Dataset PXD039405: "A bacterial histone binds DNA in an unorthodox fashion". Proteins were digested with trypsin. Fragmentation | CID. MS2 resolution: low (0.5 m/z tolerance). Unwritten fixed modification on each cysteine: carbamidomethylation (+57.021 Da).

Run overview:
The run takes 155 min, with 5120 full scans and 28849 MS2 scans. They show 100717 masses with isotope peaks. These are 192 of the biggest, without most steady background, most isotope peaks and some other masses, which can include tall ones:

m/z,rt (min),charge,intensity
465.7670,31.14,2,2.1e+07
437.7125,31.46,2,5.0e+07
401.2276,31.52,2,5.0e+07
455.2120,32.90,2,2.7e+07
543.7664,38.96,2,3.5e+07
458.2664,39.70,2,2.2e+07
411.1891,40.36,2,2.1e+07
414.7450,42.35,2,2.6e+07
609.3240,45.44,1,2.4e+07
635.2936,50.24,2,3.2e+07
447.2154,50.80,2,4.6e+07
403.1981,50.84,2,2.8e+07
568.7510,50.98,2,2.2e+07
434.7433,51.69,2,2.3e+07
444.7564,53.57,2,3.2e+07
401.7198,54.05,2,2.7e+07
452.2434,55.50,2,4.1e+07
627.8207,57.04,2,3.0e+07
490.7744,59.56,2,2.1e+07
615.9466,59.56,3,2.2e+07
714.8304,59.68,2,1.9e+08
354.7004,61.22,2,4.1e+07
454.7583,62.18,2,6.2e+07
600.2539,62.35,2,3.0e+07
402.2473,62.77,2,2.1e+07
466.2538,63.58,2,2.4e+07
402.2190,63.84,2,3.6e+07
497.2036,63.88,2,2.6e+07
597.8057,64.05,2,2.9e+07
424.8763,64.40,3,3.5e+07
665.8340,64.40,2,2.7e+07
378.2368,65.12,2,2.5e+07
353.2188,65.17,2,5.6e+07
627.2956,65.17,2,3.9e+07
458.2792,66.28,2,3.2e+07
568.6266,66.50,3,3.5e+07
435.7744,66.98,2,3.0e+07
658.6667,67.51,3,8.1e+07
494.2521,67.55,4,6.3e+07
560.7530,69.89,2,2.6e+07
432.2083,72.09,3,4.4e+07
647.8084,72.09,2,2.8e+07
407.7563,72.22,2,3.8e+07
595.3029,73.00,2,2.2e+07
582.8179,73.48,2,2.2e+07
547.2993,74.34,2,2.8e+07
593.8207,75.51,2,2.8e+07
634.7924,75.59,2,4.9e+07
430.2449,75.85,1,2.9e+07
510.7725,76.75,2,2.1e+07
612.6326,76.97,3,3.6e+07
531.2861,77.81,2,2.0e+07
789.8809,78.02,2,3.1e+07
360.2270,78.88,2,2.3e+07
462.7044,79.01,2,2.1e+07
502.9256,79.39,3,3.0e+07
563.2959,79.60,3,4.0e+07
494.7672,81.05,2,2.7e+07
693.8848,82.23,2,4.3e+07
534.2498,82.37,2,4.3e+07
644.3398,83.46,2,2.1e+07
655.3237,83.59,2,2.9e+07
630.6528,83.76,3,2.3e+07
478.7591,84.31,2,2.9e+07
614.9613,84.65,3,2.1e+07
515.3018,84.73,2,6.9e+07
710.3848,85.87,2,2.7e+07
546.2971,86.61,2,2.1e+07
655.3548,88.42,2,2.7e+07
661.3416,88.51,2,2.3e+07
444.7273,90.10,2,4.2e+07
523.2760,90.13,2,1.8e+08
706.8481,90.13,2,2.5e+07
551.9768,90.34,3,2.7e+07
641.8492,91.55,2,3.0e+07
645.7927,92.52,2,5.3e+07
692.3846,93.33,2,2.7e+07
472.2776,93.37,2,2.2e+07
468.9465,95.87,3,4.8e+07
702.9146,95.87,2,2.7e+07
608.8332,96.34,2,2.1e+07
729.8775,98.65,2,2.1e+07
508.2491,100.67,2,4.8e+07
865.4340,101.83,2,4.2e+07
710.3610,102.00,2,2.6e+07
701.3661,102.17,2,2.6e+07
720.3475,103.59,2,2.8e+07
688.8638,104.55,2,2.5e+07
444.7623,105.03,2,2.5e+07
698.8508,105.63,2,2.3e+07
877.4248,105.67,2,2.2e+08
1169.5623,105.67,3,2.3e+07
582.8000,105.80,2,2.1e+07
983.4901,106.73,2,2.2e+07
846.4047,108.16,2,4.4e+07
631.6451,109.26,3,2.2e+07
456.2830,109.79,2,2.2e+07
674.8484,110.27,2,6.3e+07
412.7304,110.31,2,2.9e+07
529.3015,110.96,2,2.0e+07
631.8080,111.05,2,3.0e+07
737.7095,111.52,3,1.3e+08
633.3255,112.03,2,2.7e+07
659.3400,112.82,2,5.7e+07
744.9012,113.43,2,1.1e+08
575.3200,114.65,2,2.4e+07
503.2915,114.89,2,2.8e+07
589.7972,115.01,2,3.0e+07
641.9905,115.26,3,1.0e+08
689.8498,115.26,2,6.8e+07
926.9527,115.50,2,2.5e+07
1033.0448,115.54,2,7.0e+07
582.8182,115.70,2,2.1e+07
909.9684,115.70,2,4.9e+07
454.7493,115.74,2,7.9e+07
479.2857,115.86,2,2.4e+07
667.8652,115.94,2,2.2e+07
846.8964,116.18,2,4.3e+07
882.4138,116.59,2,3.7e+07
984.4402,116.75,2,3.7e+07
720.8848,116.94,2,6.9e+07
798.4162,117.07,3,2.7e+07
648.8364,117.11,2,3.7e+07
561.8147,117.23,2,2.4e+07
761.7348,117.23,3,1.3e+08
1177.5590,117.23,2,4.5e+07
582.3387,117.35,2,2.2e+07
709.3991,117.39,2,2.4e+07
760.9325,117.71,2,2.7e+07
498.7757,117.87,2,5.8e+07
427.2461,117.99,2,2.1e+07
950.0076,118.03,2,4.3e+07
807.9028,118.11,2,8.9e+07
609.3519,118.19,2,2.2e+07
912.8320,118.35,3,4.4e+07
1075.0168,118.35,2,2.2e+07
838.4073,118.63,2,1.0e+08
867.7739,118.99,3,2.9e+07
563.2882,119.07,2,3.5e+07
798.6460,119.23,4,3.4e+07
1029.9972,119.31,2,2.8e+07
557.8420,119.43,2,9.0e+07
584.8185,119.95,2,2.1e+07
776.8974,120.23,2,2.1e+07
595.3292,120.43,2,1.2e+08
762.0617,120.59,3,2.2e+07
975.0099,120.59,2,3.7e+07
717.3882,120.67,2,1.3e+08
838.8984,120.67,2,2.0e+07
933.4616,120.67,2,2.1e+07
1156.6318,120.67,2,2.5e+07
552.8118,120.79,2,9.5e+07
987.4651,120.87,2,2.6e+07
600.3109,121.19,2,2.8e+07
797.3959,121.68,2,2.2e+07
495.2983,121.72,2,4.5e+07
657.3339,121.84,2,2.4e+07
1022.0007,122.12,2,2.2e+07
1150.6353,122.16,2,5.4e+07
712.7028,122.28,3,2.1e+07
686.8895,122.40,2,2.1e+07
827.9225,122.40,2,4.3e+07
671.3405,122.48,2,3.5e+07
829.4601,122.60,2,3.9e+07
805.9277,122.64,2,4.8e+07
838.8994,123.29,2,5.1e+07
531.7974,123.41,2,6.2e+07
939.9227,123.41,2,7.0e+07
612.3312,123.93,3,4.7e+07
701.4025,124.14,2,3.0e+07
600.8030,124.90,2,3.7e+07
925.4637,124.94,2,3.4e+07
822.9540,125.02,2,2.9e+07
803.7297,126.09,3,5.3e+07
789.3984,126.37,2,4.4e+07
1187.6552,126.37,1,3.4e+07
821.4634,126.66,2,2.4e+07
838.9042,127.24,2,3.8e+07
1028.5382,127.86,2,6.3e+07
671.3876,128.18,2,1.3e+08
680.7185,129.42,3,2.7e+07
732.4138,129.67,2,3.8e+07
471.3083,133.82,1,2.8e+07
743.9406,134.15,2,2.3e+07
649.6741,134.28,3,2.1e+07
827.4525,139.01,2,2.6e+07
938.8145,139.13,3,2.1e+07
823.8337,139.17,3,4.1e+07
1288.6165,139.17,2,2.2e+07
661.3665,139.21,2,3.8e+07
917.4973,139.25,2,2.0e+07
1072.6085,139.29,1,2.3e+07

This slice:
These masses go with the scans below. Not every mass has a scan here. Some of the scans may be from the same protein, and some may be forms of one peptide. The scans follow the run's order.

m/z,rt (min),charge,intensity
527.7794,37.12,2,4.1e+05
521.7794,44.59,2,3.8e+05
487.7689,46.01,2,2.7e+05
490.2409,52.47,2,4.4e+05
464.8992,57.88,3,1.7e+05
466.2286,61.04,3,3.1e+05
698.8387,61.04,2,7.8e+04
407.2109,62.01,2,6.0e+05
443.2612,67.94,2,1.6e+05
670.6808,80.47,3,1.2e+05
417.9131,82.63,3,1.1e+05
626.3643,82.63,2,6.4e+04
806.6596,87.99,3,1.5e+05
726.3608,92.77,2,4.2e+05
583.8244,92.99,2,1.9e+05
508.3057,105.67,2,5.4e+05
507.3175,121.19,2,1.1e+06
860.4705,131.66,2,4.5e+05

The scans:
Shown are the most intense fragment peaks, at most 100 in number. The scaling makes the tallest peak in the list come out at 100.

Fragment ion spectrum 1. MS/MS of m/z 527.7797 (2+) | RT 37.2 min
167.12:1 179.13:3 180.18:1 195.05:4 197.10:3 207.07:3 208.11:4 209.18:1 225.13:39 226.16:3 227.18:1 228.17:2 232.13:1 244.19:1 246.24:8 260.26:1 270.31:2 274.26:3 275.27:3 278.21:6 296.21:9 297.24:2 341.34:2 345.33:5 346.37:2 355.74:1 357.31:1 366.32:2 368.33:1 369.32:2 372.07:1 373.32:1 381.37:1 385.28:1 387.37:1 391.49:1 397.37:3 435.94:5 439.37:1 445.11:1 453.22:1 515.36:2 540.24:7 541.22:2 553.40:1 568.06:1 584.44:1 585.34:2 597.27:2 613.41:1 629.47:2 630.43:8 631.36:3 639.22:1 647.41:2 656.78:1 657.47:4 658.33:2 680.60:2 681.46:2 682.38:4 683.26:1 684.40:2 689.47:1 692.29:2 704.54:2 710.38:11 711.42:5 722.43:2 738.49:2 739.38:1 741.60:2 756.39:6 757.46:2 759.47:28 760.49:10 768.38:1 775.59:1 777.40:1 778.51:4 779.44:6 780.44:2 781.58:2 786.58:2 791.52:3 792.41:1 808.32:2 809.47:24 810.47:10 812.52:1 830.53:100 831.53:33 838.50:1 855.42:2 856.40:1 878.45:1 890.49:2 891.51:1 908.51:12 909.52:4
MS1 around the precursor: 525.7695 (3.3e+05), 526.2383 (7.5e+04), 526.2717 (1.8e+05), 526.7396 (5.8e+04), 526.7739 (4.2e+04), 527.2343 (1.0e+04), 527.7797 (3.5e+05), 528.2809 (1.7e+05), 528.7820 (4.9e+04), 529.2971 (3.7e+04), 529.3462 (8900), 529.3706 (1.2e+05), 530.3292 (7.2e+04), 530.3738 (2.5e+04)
Assigned peaks: 246.24 [y(2)]; 345.33 [y(3)]; 515.36 [y(5)]; 630.43 [y(6)]; 759.47 [y(7)]; 830.53 [y(8)]; 225.13 [b(2)]; 296.21 [b(3)]; 540.24 [b(5)]; 597.27 [b(6)]; 710.38 [b(7)]; 809.47 [b(8)]; 908.51 [b(9)]; 228.17 [y(2)-H2O]; 207.07 [b(2)-H2O]; 278.21 [b(3)-H2O]; 692.29 [b(7)-H2O]; 791.52 [b(8)-H2O]; 197.10 [a(2)]; 682.38 [a(7)]; 541.22 [b(5) iso1]; 631.36 [y(6) iso1]; 711.42 [b(7) iso1]; 760.49 [y(7) iso1]; 792.41 [b(8)-H2O iso1]; 810.47 [b(8) iso1]; 831.53 [y(8) iso1]; 909.52 [b(9) iso1]
Matches:
- SHAEDGIVVK - confident

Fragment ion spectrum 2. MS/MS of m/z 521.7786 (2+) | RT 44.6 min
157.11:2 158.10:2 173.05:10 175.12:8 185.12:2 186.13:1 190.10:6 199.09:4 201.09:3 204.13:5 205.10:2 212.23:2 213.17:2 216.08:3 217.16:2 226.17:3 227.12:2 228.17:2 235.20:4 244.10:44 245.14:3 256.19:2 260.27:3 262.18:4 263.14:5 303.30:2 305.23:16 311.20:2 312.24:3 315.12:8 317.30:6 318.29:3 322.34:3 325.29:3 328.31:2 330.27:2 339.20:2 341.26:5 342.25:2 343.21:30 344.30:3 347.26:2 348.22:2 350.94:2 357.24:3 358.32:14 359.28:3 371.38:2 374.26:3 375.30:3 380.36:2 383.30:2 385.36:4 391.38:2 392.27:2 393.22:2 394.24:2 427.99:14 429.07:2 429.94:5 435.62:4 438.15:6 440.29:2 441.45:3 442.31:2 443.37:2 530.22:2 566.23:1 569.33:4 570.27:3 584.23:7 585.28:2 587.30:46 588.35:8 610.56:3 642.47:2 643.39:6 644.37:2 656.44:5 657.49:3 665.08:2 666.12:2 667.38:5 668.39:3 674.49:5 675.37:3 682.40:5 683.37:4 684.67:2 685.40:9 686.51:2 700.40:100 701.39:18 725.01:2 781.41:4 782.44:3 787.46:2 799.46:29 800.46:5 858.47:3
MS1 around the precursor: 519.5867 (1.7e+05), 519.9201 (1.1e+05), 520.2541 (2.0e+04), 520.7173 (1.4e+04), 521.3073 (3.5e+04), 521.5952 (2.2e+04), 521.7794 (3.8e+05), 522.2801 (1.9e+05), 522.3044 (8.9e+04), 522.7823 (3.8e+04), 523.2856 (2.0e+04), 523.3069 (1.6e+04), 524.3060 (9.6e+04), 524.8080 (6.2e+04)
Assigned peaks: 358.32 [y(3)]; 587.30 [y(5)]; 700.40 [y(6)]; 799.46 [y(7)]; 173.05 [b(2)]; 343.21 [b(4)]; 584.23 [b(6)]; 685.40 [b(7)]; 569.33 [y(5)-H2O]; 682.40 [y(6)-H2O]; 438.15 [b(5)-H2O]; 667.38 [b(7)-H2O]; 216.08 [a(3)]; 315.12 [a(4)]; 244.10 [b(3) or y(2)]; 359.28 [y(3) iso1]; 585.28 [b(6) iso1]; 588.35 [y(5) iso1]; 686.51 [b(7) iso1]; 701.39 [y(6) iso1]; 800.46 [y(7) iso1]
Matches:
- DGAVLQTNPK - confident

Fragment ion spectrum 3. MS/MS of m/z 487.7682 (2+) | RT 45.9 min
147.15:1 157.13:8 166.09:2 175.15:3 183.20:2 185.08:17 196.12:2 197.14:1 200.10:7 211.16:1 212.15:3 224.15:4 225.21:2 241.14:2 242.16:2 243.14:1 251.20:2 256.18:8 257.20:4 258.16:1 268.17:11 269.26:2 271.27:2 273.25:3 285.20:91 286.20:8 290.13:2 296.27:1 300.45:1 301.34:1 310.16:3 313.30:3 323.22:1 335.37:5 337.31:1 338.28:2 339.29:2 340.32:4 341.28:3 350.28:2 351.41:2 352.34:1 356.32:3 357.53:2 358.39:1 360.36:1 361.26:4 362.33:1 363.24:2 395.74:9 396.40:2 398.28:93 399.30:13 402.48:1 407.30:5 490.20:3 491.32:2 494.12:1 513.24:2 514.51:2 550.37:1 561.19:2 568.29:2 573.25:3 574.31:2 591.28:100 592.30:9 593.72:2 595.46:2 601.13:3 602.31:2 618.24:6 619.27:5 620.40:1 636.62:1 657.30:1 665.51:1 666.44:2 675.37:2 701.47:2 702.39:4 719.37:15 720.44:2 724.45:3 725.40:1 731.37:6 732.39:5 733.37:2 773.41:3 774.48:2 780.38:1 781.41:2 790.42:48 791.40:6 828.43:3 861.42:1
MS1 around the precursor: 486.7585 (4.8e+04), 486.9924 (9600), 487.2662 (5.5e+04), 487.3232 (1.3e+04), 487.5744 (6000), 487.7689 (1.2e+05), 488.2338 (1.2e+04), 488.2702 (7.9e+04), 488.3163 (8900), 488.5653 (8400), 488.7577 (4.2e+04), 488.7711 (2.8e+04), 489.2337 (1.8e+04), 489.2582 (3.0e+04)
Assigned peaks: 310.16 [y(2)]; 407.30 [y(3)]; 591.28 [y(5)]; 719.37 [y(6)]; 790.42 [y(7)]; 395.74 [y(7)^2]; 185.08 [b(2)]; 256.18 [b(3)]; 568.29 [b(6)]; 828.43 [b(8)]; 573.25 [y(5)-H2O]; 702.39 [y(6)-NH3]; 773.41 [y(7)-NH3]; 157.13 [a(2)]; 592.30 [y(5) iso1]; 720.44 [y(6) iso1]; 774.48 [y(7)-NH3 iso1]; 791.40 [y(7) iso1]
Matches:
- ALAQPSPYK - confident

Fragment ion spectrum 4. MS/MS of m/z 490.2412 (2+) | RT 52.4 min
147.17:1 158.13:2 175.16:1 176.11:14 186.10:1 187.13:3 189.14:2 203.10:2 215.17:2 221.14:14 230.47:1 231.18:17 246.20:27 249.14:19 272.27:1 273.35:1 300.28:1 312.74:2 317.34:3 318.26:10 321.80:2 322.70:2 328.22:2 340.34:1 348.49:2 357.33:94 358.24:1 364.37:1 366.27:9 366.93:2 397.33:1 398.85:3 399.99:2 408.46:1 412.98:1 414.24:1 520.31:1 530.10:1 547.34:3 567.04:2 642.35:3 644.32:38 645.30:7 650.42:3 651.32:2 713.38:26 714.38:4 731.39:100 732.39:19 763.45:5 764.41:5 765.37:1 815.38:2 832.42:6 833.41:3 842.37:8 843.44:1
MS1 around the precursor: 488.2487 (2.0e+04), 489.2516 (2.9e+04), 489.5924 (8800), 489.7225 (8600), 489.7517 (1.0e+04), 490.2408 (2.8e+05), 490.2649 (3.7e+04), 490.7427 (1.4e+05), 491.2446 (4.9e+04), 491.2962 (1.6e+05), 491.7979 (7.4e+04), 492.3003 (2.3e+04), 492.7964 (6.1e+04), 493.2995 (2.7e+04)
Assigned peaks: 246.20 [y(2)]; 317.34 [y(3)]; 547.34 [y(5)]; 644.32 [y(6)]; 731.39 [y(7)]; 366.27 [y(7)^2]; 832.42 [y(8)]; 249.14 [b(2)]; 833.41 [b(8)]; 713.38 [y(7)-H2O]; 357.33 [y(7)-H2O^2]; 231.18 [b(2)-H2O]; 318.26 [b(3)-H2O]; 221.14 [a(2)]; 732.39 [y(7) iso1]
Matches:
- FTSPDDAVK - confident

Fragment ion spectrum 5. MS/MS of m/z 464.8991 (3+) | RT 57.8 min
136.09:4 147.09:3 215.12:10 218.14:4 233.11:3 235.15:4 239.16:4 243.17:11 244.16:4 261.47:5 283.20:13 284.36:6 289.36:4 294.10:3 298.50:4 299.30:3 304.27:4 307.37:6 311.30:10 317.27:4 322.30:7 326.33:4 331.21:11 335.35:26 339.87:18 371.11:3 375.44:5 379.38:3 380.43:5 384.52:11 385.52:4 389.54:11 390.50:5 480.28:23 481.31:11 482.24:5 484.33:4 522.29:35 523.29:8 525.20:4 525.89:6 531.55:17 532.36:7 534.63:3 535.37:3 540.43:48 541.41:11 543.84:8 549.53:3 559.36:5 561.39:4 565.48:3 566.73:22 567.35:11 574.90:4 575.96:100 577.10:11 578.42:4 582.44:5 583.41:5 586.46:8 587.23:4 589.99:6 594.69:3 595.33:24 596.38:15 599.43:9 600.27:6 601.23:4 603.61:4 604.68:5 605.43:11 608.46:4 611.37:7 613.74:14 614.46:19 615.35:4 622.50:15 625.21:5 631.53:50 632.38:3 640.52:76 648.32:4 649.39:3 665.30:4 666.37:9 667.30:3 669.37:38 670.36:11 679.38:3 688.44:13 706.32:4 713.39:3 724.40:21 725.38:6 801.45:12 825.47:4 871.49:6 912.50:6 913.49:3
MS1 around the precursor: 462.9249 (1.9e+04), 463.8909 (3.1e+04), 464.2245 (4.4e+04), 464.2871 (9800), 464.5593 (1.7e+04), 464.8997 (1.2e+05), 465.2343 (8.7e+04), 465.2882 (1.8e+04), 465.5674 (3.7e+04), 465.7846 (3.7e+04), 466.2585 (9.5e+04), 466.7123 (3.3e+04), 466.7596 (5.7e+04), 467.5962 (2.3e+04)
Assigned peaks: 147.09 [y(1)]; 522.29 [y(4)]; 669.37 [y(5)]; 335.35 [y(5)^2]; 825.47 [y(7)]; 912.50 [y(8)]; 575.96 [y(10)^2]; 640.52 [y(11)^2]; 243.17 [b(2)]; 724.40 [b(7)]; 871.49 [b(8)]; 631.53 [y(11)-H2O^2]; 215.12 [a(2)]; 384.52 [y(10)^3 or y(6)^2]; 566.73 [b(10)^2 or y(10)-H2O^2]; 523.29 [y(4) iso1]; 670.36 [y(5) iso1]; 725.38 [b(7) iso1]; 913.49 [y(8) iso1]
Matches:
- IETHSGVFIM[Oxidation]DK - confident

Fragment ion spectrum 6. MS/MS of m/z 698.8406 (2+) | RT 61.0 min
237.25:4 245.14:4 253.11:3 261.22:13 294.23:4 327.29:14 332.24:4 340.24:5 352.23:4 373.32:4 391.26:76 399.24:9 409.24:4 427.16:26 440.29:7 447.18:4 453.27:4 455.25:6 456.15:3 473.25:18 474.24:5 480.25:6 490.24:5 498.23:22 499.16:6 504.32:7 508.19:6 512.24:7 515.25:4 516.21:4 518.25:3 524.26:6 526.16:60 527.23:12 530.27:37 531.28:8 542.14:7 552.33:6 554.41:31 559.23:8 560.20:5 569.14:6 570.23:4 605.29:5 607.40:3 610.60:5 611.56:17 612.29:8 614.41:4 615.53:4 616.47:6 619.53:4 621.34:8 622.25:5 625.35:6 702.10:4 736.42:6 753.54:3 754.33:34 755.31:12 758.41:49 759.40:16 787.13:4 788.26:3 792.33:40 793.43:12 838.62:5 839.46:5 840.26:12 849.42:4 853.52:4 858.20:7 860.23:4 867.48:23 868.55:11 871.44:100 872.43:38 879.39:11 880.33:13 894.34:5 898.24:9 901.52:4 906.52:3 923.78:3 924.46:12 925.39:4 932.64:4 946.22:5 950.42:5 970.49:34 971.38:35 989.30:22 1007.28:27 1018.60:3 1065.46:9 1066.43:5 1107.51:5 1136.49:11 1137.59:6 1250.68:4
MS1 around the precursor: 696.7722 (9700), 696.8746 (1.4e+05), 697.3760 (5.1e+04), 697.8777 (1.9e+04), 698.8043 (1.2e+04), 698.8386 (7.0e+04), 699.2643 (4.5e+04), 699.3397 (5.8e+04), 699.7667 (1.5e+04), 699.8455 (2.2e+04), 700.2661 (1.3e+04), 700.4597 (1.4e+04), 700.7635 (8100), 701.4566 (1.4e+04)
Assigned peaks: 261.22 [y(3)]; 473.25 [y(5)]; 530.27 [y(6)]; 758.41 [y(8)]; 871.44 [y(9)]; 970.49 [y(10)]; 1107.51 [y(11)]; 554.41 [y(11)^2]; 612.29 [y(12)^2]; 427.16 [b(4)]; 526.16 [b(5)]; 754.33 [b(7)]; 867.48 [b(8)]; 924.46 [b(9)]; 1136.49 [b(11)]; 1250.68 [b(13)]; 455.25 [y(5)-H2O]; 512.24 [y(6)-H2O]; 625.35 [y(7)-H2O]; 853.52 [y(9)-H2O]; 409.24 [b(4)-H2O]; 508.19 [b(5)-H2O]; 621.34 [b(6)-H2O]; 736.42 [b(7)-H2O]; 849.42 [b(8)-H2O]; 906.52 [b(9)-H2O]; 399.24 [a(4)]; 498.23 [a(5)]; 839.46 [a(8)]; 474.24 [y(5) iso1]; 527.23 [b(5) iso1]; 531.28 [y(6) iso1]; 755.31 [b(7) iso1]; 759.40 [y(8) iso1]; 868.55 [b(8) iso1]; 872.43 [y(9) iso1]; 925.39 [b(9) iso1]; 1137.59 [b(11) iso1]
Matches:
- SSDHVIDLGPDGGK - confident

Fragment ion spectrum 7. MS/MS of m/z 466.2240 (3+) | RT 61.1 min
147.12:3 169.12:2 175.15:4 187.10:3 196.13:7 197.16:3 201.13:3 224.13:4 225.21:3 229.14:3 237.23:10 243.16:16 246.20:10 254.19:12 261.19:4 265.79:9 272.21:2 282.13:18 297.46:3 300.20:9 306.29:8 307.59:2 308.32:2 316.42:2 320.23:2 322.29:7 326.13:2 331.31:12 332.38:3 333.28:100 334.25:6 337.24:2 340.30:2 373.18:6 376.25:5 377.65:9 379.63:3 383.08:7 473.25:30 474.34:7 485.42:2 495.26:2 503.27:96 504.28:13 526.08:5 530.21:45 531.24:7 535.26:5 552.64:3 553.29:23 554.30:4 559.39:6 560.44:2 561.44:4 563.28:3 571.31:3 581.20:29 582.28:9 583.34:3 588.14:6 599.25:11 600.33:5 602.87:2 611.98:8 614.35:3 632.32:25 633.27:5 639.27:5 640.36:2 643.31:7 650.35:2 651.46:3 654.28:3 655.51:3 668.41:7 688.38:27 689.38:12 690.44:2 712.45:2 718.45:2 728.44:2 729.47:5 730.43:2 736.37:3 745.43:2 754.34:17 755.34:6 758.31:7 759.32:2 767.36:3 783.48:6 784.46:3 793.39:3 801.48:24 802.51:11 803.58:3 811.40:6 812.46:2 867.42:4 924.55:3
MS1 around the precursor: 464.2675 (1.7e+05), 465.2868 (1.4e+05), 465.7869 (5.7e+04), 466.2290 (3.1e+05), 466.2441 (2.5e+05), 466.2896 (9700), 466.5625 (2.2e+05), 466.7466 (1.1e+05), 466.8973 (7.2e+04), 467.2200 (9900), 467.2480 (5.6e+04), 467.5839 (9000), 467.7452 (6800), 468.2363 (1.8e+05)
Same neutral mass as scan 6, at another charge and at about the same time. The peaks in common include scan 6's b(7), b(8), b(9), y(3), y(5), y(6), y(8) and y(12)^2.
Assigned peaks: 261.19 [y(3)]; 376.25 [y(4)]; 473.25 [y(5)]; 237.23 [y(5)^2]; 530.21 [y(6)]; 265.79 [y(6)^2]; 643.31 [y(7)]; 758.31 [y(8)]; 611.98 [y(12)^2]; 175.15 [b(2)]; 639.27 [b(6)]; 754.34 [b(7)]; 377.65 [b(7)^2]; 867.42 [b(8)]; 924.55 [b(9)]; 243.16 [y(3)-H2O]; 474.34 [y(5) iso1]; 531.24 [y(6) iso1]; 640.36 [b(6) iso1]; 755.34 [b(7) iso1]; 759.32 [y(8) iso1]
Matches:
- SSDHVIDLGPDGGK - fairly confident

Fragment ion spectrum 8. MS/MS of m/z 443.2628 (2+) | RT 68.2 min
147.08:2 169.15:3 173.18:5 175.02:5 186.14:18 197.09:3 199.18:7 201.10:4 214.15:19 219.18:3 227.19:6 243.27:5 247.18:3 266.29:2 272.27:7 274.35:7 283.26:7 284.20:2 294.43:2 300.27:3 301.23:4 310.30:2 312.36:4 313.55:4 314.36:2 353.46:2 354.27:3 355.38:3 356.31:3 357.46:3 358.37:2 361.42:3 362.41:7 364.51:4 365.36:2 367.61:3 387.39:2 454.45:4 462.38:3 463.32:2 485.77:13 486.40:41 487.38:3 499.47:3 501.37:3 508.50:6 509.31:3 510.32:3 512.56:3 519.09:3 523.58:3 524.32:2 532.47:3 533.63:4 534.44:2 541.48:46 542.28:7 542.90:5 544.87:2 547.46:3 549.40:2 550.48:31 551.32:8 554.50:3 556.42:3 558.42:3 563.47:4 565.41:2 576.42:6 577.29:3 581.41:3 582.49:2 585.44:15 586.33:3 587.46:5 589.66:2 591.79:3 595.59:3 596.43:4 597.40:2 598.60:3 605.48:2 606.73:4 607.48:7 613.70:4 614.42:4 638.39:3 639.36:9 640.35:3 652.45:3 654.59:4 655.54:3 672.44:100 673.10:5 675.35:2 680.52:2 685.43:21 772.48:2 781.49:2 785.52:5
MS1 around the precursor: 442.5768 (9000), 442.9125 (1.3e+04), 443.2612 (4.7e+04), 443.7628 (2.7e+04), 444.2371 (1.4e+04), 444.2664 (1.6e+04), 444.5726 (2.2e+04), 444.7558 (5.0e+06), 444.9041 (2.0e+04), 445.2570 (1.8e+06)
Assigned peaks: 272.27 [y(2)]; 486.40 [y(4)]; 585.44 [y(5)]; 672.44 [y(6)]; 214.15 [b(2)]; 301.23 [b(3)]; 501.37 [b(5)]; 614.42 [b(6)]; 596.43 [b(6)-H2O]; 186.14 [a(2)]; 487.38 [y(4) iso1]; 586.33 [y(5) iso1]
Matches:
- NVSVTIPR - confident

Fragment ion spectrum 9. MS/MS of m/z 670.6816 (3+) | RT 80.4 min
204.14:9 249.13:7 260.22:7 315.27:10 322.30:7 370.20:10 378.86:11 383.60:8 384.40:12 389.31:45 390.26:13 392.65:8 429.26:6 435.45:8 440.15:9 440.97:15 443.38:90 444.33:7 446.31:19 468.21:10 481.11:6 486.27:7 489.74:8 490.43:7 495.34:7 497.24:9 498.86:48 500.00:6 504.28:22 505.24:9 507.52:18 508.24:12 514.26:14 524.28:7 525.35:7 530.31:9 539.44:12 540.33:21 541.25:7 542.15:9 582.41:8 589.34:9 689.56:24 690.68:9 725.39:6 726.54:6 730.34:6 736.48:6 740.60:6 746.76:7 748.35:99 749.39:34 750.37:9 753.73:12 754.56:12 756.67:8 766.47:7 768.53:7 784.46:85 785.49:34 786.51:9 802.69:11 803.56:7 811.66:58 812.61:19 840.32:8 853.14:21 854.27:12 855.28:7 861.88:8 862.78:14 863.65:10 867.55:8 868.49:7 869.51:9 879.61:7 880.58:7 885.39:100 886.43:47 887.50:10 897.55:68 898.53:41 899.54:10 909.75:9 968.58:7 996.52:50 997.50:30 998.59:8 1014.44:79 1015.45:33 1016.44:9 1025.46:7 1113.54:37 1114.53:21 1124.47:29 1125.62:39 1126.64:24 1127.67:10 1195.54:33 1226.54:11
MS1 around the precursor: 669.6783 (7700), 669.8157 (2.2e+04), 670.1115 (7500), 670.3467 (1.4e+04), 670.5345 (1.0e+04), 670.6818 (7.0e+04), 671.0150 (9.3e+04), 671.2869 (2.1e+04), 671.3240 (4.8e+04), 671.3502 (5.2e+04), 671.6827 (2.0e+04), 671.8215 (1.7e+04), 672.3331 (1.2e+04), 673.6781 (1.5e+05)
Assigned peaks: 389.31 [y(3)]; 504.28 [y(4)]; 748.35 [y(6)]; 885.39 [y(7)]; 443.38 [y(7)^2]; 1014.44 [y(8)]; 1113.54 [y(9)]; 1226.54 [y(10)]; 784.46 [b(7)]; 897.55 [b(8)]; 996.52 [b(9)]; 498.86 [b(9)^2]; 1125.62 [b(10)]; 689.56 [b(12)^2]; 811.66 [b(14)^2]; 861.88 [b(15)^2]; 486.27 [y(4)-H2O]; 730.34 [y(6)-H2O]; 768.53 [y(13)-H2O^2]; 440.15 [b(4)-NH3]; 540.33 [b(5)-H2O]; 766.47 [b(7)-H2O]; 879.61 [b(8)-H2O]; 853.14 [b(15)-H2O^2]; 315.27 [a(3)]; 429.26 [a(4)]; 530.31 [a(5)]; 390.26 [y(3) iso1]; 505.24 [y(4) iso1]; 749.39 [y(6) iso1]; 785.49 [b(7) iso1]; 886.43 [y(7) iso1]; 898.53 [b(8) iso1]; 997.50 [b(9) iso1]; 1015.45 [y(8) iso1]; 1114.53 [y(9) iso1]; 1126.64 [b(10) iso1]
Matches:
- ERGNTILLVEHDEDTIR - confident

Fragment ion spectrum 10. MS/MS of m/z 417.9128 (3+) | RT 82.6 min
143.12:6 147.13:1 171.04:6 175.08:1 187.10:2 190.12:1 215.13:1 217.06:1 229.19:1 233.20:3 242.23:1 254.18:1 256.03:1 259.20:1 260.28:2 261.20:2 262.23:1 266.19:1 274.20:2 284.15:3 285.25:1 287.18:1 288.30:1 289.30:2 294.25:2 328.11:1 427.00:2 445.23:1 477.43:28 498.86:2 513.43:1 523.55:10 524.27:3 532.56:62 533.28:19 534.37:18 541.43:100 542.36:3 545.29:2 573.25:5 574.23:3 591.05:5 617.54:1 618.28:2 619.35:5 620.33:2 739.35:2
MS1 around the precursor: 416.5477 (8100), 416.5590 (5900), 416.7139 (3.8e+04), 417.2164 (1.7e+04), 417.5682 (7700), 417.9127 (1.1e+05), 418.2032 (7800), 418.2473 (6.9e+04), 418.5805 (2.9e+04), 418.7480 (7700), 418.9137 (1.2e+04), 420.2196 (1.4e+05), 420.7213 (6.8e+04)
Assigned peaks: 545.29 [y(4)]; 427.00 [y(7)^2]; 477.43 [y(8)^2]; 541.43 [y(9)^2]; 591.05 [y(10)^2]; 171.04 [b(2)]; 533.28 [y(9)-NH3^2]; 143.12 [a(2)]
Matches:
- AVQTIGHWVLK - confident

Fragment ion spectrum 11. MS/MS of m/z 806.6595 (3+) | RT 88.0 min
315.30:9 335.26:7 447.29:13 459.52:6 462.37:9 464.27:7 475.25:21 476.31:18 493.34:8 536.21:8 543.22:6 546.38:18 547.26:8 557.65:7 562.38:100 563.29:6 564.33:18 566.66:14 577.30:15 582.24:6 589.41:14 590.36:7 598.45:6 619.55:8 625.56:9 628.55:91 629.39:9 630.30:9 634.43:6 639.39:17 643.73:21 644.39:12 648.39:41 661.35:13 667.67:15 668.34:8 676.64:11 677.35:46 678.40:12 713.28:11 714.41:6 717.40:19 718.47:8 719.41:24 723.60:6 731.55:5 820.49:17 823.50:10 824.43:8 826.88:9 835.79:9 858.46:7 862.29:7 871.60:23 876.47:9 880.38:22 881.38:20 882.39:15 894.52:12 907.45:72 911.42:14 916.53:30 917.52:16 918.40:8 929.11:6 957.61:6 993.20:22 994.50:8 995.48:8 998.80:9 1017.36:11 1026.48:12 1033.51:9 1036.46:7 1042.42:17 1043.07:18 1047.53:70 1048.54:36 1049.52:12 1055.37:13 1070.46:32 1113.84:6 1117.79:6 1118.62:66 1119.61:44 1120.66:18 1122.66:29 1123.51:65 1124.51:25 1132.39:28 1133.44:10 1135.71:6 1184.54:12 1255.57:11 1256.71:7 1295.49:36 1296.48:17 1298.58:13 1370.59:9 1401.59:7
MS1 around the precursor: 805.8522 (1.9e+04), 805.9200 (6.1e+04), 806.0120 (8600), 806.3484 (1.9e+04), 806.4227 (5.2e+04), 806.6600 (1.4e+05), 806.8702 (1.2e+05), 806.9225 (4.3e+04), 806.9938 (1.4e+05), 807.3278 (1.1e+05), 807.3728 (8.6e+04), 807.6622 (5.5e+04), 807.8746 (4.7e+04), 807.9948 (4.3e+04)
Assigned peaks: 335.26 [y(2)]; 562.38 [y(4)]; 677.35 [y(5)]; 911.42 [y(7)]; 1026.48 [y(8)]; 1123.51 [y(9)]; 643.73 [y(10)^2]; 1401.59 [y(11)]; 1017.36 [b(10)]; 1132.39 [b(11)]; 566.66 [b(11)^2]; 1295.49 [b(12)]; 648.39 [b(12)^2]; 835.79 [b(15)^2]; 871.60 [b(16)^2]; 929.11 [b(17)^2]; 993.20 [b(18)^2]; 1042.42 [b(19)^2]; 1122.66 [b(20)^2]; 639.39 [b(12)-H2O^2]; 826.88 [b(15)-H2O^2]; 862.29 [b(16)-H2O^2]; 1033.51 [b(19)-H2O^2]; 563.29 [y(4) iso1]; 678.40 [y(5) iso1]; 1124.51 [y(9) iso1]; 1133.44 [b(11) iso1]; 1296.48 [b(12) iso1]
Matches:
- DM[Oxidation]GTHSADSVDYPDYADQVCR - confident

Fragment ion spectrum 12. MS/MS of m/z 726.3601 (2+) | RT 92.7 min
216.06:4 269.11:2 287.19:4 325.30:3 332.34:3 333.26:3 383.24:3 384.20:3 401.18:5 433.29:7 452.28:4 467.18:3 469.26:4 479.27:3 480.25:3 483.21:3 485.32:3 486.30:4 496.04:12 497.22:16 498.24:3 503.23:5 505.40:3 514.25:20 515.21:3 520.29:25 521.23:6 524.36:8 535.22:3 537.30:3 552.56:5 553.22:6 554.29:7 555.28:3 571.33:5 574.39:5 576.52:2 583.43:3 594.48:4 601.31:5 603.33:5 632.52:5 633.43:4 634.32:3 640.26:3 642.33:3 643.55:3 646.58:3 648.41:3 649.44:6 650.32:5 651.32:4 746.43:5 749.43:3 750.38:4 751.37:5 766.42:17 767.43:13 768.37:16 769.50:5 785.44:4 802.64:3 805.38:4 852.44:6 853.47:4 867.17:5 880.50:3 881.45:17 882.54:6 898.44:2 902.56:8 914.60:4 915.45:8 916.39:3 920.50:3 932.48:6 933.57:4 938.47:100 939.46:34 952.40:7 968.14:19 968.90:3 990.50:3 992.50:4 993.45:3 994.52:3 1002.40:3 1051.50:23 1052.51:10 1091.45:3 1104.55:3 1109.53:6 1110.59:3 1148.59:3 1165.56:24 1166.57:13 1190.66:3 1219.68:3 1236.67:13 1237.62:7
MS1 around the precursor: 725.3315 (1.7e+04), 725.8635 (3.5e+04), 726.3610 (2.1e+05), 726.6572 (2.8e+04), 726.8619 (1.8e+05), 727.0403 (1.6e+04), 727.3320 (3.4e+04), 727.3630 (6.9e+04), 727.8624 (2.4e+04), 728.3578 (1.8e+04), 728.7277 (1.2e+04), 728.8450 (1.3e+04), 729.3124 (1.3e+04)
Assigned peaks: 332.34 [y(3)]; 433.29 [y(4)]; 520.29 [y(5)]; 766.42 [y(7)]; 881.45 [y(8)]; 938.47 [y(9)]; 1051.50 [y(10)]; 1165.56 [y(11)]; 1236.67 [y(12)]; 216.06 [b(2)]; 287.19 [b(3)]; 401.18 [b(4)]; 514.25 [b(5)]; 571.33 [b(6)]; 785.44 [b(8)]; 932.48 [b(9)]; 503.23 [y(5)-NH3]; 749.43 [y(7)-NH3]; 920.50 [y(9)-H2O]; 1148.59 [y(11)-NH3]; 269.11 [b(3)-H2O]; 383.24 [b(4)-H2O]; 384.20 [b(4)-NH3]; 497.22 [b(5)-NH3]; 553.22 [b(6)-H2O]; 554.29 [b(6)-NH3]; 768.37 [b(8)-NH3]; 915.45 [b(9)-NH3]; 486.30 [a(5)]; 498.24 [b(5)-NH3 iso1]; 515.21 [b(5) iso1]; 521.23 [y(5) iso1]; 555.28 [b(6)-NH3 iso1]; 769.50 [b(8)-NH3 iso1]; 882.54 [y(8) iso1]; 916.39 [b(9)-NH3 iso1]; 933.57 [b(9) iso1]; 939.46 [y(9) iso1]; 1052.51 [y(10) iso1]; 1166.57 [y(11) iso1]; 1237.62 [y(12) iso1]
Matches:
- NTANLGDVFSTNAK - confident

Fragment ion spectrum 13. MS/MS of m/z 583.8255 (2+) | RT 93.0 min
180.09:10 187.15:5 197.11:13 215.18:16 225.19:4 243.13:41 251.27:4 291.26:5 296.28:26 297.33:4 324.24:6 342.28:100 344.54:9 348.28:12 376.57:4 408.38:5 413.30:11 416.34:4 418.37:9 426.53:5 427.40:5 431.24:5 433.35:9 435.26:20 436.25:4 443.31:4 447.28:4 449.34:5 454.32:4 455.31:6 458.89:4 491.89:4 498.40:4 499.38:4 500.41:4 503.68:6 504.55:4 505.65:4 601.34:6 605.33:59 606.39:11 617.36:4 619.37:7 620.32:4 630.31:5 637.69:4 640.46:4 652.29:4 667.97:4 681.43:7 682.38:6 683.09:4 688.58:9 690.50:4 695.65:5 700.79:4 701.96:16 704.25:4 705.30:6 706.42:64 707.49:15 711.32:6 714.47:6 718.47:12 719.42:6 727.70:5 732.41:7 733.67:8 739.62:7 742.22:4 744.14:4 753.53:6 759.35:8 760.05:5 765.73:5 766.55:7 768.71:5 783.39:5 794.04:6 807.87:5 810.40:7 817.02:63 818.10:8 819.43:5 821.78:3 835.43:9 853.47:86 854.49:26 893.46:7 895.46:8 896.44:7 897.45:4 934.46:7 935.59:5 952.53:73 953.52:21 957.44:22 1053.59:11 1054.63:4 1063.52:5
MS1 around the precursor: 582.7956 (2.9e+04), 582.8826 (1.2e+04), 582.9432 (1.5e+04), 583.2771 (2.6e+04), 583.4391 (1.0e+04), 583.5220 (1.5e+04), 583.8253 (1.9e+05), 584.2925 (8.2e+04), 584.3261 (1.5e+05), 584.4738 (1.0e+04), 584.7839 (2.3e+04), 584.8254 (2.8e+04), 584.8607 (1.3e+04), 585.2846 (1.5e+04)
Assigned peaks: 291.26 [y(3)]; 348.28 [y(4)]; 435.26 [y(5)]; 605.33 [y(7)]; 706.42 [y(8)]; 853.47 [y(9)]; 952.53 [y(10)]; 1053.59 [y(11)]; 215.18 [b(2)]; 619.37 [b(6)]; 732.41 [b(7)]; 819.43 [b(8)]; 835.43 [y(9)-H2O]; 197.11 [b(2)-H2O]; 296.28 [b(3)-H2O]; 443.31 [b(4)-H2O]; 601.34 [b(6)-H2O]; 714.47 [b(7)-H2O]; 433.35 [a(4)]; 418.37 [y(9)-H2O^2 or y(5)-NH3]; 436.25 [y(5) iso1]; 606.39 [y(7) iso1]; 707.49 [y(8) iso1]; 854.49 [y(9) iso1]; 953.52 [y(10) iso1]; 1054.63 [y(11) iso1]
Matches:
- ITVFTGLSGSGK - confident

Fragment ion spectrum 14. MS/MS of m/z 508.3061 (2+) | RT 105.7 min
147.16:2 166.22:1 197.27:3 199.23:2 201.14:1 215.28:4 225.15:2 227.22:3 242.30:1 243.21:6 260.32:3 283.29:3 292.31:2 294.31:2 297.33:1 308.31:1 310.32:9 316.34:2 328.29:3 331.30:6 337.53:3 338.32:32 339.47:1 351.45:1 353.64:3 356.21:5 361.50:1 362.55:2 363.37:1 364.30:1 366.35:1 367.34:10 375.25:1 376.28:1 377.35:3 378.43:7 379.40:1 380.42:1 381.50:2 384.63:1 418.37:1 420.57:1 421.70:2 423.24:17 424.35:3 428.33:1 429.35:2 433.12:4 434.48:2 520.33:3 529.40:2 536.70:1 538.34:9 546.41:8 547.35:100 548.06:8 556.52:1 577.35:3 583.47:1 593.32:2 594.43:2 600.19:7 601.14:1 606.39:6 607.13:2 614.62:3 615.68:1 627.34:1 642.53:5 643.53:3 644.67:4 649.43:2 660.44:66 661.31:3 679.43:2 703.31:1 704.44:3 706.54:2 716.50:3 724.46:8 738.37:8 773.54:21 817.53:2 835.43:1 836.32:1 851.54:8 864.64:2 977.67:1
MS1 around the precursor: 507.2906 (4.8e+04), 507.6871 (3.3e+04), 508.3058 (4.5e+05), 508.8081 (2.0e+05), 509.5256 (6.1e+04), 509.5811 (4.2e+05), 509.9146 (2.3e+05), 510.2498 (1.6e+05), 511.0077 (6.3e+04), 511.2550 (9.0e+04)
Assigned peaks: 260.32 [y(2)]; 331.30 [y(3)]; 547.35 [y(5)]; 660.44 [y(6)]; 773.54 [y(7)]; 356.21 [b(3)]; 529.40 [y(5)-H2O]; 642.53 [y(6)-H2O]; 225.15 [b(2)-H2O]; 338.32 [b(3)-H2O]; 538.34 [b(5)-H2O]; 738.37 [b(7)-H2O]; 851.54 [b(8)-H2O]; 215.28 [a(2)]; 328.29 [a(3)]; 661.31 [y(6) iso1]
Matches:
- ELILSEALK - confident

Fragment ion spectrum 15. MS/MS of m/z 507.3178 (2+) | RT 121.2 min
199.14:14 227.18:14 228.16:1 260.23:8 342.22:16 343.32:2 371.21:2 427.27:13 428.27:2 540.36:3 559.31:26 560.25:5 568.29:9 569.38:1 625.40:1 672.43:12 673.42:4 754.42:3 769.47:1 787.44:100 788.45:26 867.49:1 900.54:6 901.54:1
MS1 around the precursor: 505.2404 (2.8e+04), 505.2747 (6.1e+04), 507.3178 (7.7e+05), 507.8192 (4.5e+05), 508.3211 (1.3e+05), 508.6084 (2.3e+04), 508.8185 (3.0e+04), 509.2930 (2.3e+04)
Assigned peaks: 260.23 [y(2)]; 559.31 [y(5)]; 672.43 [y(6)]; 787.44 [y(7)]; 900.54 [y(8)]; 227.18 [b(2)]; 342.22 [b(3)]; 568.29 [b(5)]; 625.40 [b(6)]; 754.42 [b(7)]; 867.49 [b(8)]; 371.21 [y(3)-H2O]; 769.47 [y(7)-H2O]; 199.14 [a(2)]; 427.27 [a(4)]; 540.36 [a(5)]; 560.25 [y(5) iso1]; 569.38 [b(5) iso1]; 673.42 [y(6) iso1]; 788.45 [y(7) iso1]; 901.54 [y(8) iso1]
Matches:
- LLDIIGELK - confident

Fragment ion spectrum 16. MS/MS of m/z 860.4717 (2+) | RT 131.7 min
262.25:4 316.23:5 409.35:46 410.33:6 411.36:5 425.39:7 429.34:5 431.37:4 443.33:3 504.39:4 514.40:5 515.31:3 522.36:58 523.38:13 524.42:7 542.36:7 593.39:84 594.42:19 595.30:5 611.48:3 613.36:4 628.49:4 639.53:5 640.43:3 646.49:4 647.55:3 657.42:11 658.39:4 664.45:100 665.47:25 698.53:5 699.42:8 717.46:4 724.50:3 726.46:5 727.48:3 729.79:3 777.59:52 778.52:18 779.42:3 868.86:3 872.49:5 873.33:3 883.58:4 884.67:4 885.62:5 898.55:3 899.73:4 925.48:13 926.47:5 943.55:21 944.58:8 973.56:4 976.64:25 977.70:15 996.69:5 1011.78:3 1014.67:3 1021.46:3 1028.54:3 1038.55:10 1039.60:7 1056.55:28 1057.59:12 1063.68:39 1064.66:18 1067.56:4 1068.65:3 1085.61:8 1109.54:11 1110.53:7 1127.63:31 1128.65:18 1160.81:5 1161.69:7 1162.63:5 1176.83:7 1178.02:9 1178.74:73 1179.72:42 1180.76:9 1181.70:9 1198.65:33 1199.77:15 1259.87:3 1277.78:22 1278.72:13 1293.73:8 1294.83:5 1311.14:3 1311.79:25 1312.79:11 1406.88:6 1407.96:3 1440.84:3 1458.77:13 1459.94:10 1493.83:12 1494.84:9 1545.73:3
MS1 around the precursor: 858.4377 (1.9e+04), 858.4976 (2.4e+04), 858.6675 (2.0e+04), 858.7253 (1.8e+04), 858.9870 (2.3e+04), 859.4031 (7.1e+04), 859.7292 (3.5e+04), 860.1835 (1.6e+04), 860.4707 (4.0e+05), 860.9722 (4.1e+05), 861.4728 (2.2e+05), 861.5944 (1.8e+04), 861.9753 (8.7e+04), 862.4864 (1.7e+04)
Assigned peaks: 262.25 [y(2)]; 409.35 [y(3)]; 522.36 [y(4)]; 593.39 [y(5)]; 664.45 [y(6)]; 777.59 [y(7)]; 976.64 [y(9)]; 1063.68 [y(10)]; 1178.74 [y(11)]; 1277.78 [y(12)]; 1406.88 [y(13)]; 1493.83 [y(14)]; 443.33 [b(4)]; 542.36 [b(5)]; 657.42 [b(6)]; 872.49 [b(8)]; 943.55 [b(9)]; 1056.55 [b(10)]; 1127.63 [b(11)]; 1198.65 [b(12)]; 1311.79 [b(13)]; 1458.77 [b(14)]; 504.39 [y(4)-H2O]; 646.49 [y(6)-H2O]; 1161.69 [y(11)-NH3]; 425.39 [b(4)-H2O]; 726.46 [b(7)-H2O]; 925.48 [b(9)-H2O]; 1038.55 [b(10)-H2O]; 1293.73 [b(13)-H2O]; 1440.84 [b(14)-H2O]; 514.40 [a(5)]; 410.33 [y(3) iso1]; 523.38 [y(4) iso1]; 594.42 [y(5) iso1]; 658.39 [b(6) iso1]; 665.47 [y(6) iso1]; 727.48 [b(7)-H2O iso1]; 778.52 [y(7) iso1]; 873.33 [b(8) iso1]; 944.58 [b(9) iso1]; 977.70 [y(9) iso1]; 1057.59 [b(10) iso1]; 1064.66 [y(10) iso1]; 1128.65 [b(11) iso1]; 1162.63 [y(11)-NH3 iso1]; 1179.72 [y(11) iso1]; 1199.77 [b(12) iso1]; 1278.72 [y(12) iso1]; 1312.79 [b(13) iso1]; 1407.96 [y(13) iso1]; 1459.94 [b(14) iso1]; 1494.84 [y(14) iso1]
Matches:
- LLSEVDSQALAALFSR - confident

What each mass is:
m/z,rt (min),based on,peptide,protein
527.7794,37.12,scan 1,SHAEDGIVVK,UvrABC system protein A (A0A1Z3N784)
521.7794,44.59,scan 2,DGAVLQTNPK,VWFA domain-containing protein (Q6MMY6)
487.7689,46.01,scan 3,ALAQPSPYK,UvrABC system protein A (A0A1Z3N784)
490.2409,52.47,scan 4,FTSPDDAVK,rpiB
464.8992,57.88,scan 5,IETHSGVFIM[Oxidation]DK,VWFA domain-containing protein (Q6MMY6)
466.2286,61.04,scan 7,SSDHVIDLGPDGGK,UvrABC system protein A (A0A1Z3N784)
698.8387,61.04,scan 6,SSDHVIDLGPDGGK,UvrABC system protein A (A0A1Z3N784)
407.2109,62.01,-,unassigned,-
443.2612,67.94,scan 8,NVSVTIPR,UvrABC system protein A (A0A1Z3N784)
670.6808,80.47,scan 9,ERGNTILLVEHDEDTIR,UvrABC system protein A (A0A1Z3N784)
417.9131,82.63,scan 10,AVQTIGHWVLK,Putative carboxylesterase (Q6MR18)
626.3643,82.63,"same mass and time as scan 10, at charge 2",AVQTIGHWVLK,Putative carboxylesterase (Q6MR18)
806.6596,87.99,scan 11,DM[Oxidation]GTHSADSVDYPDYADQVCR,rpiB
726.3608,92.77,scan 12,NTANLGDVFSTNAK,VWFA domain-containing protein (Q6MMY6)
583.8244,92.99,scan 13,ITVFTGLSGSGK,UvrABC system protein A (A0A1Z3N784)
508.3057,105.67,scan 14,ELILSEALK,truB
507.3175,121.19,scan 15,LLDIIGELK,UvrABC system protein A (A0A1Z3N784)
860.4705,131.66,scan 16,LLSEVDSQALAALFSR,Putative carboxylesterase (Q6MR18)

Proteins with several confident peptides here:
- Scans 1, 3, 6, 7, 8, 9, 13 and 15: 7 peptides of UvrABC system protein A (B9G79_07030, A0A1Z3N784). These scans cover residues 2-11, 20-27, 30-41, 454-479, 591-599 and 822-835 of its 866 residues.
- Scans 2, 5 and 12: 3 peptides of VWFA domain-containing protein (Bd1483, Q6MMY6). These scans cover residues 111-146 of its 353 residues.
- Scans 4 and 11: 2 peptides of Ribose 5-phosphate isomerase B (rpiB, Q6MLK0). These scans cover residues 29-49 and 122-130 of its 158 residues.
- Scans 10 and 16: 2 peptides of Putative carboxylesterase (Bd0283, Q6MR18). These scans cover residues 175-185 and 213-228 of its 258 residues.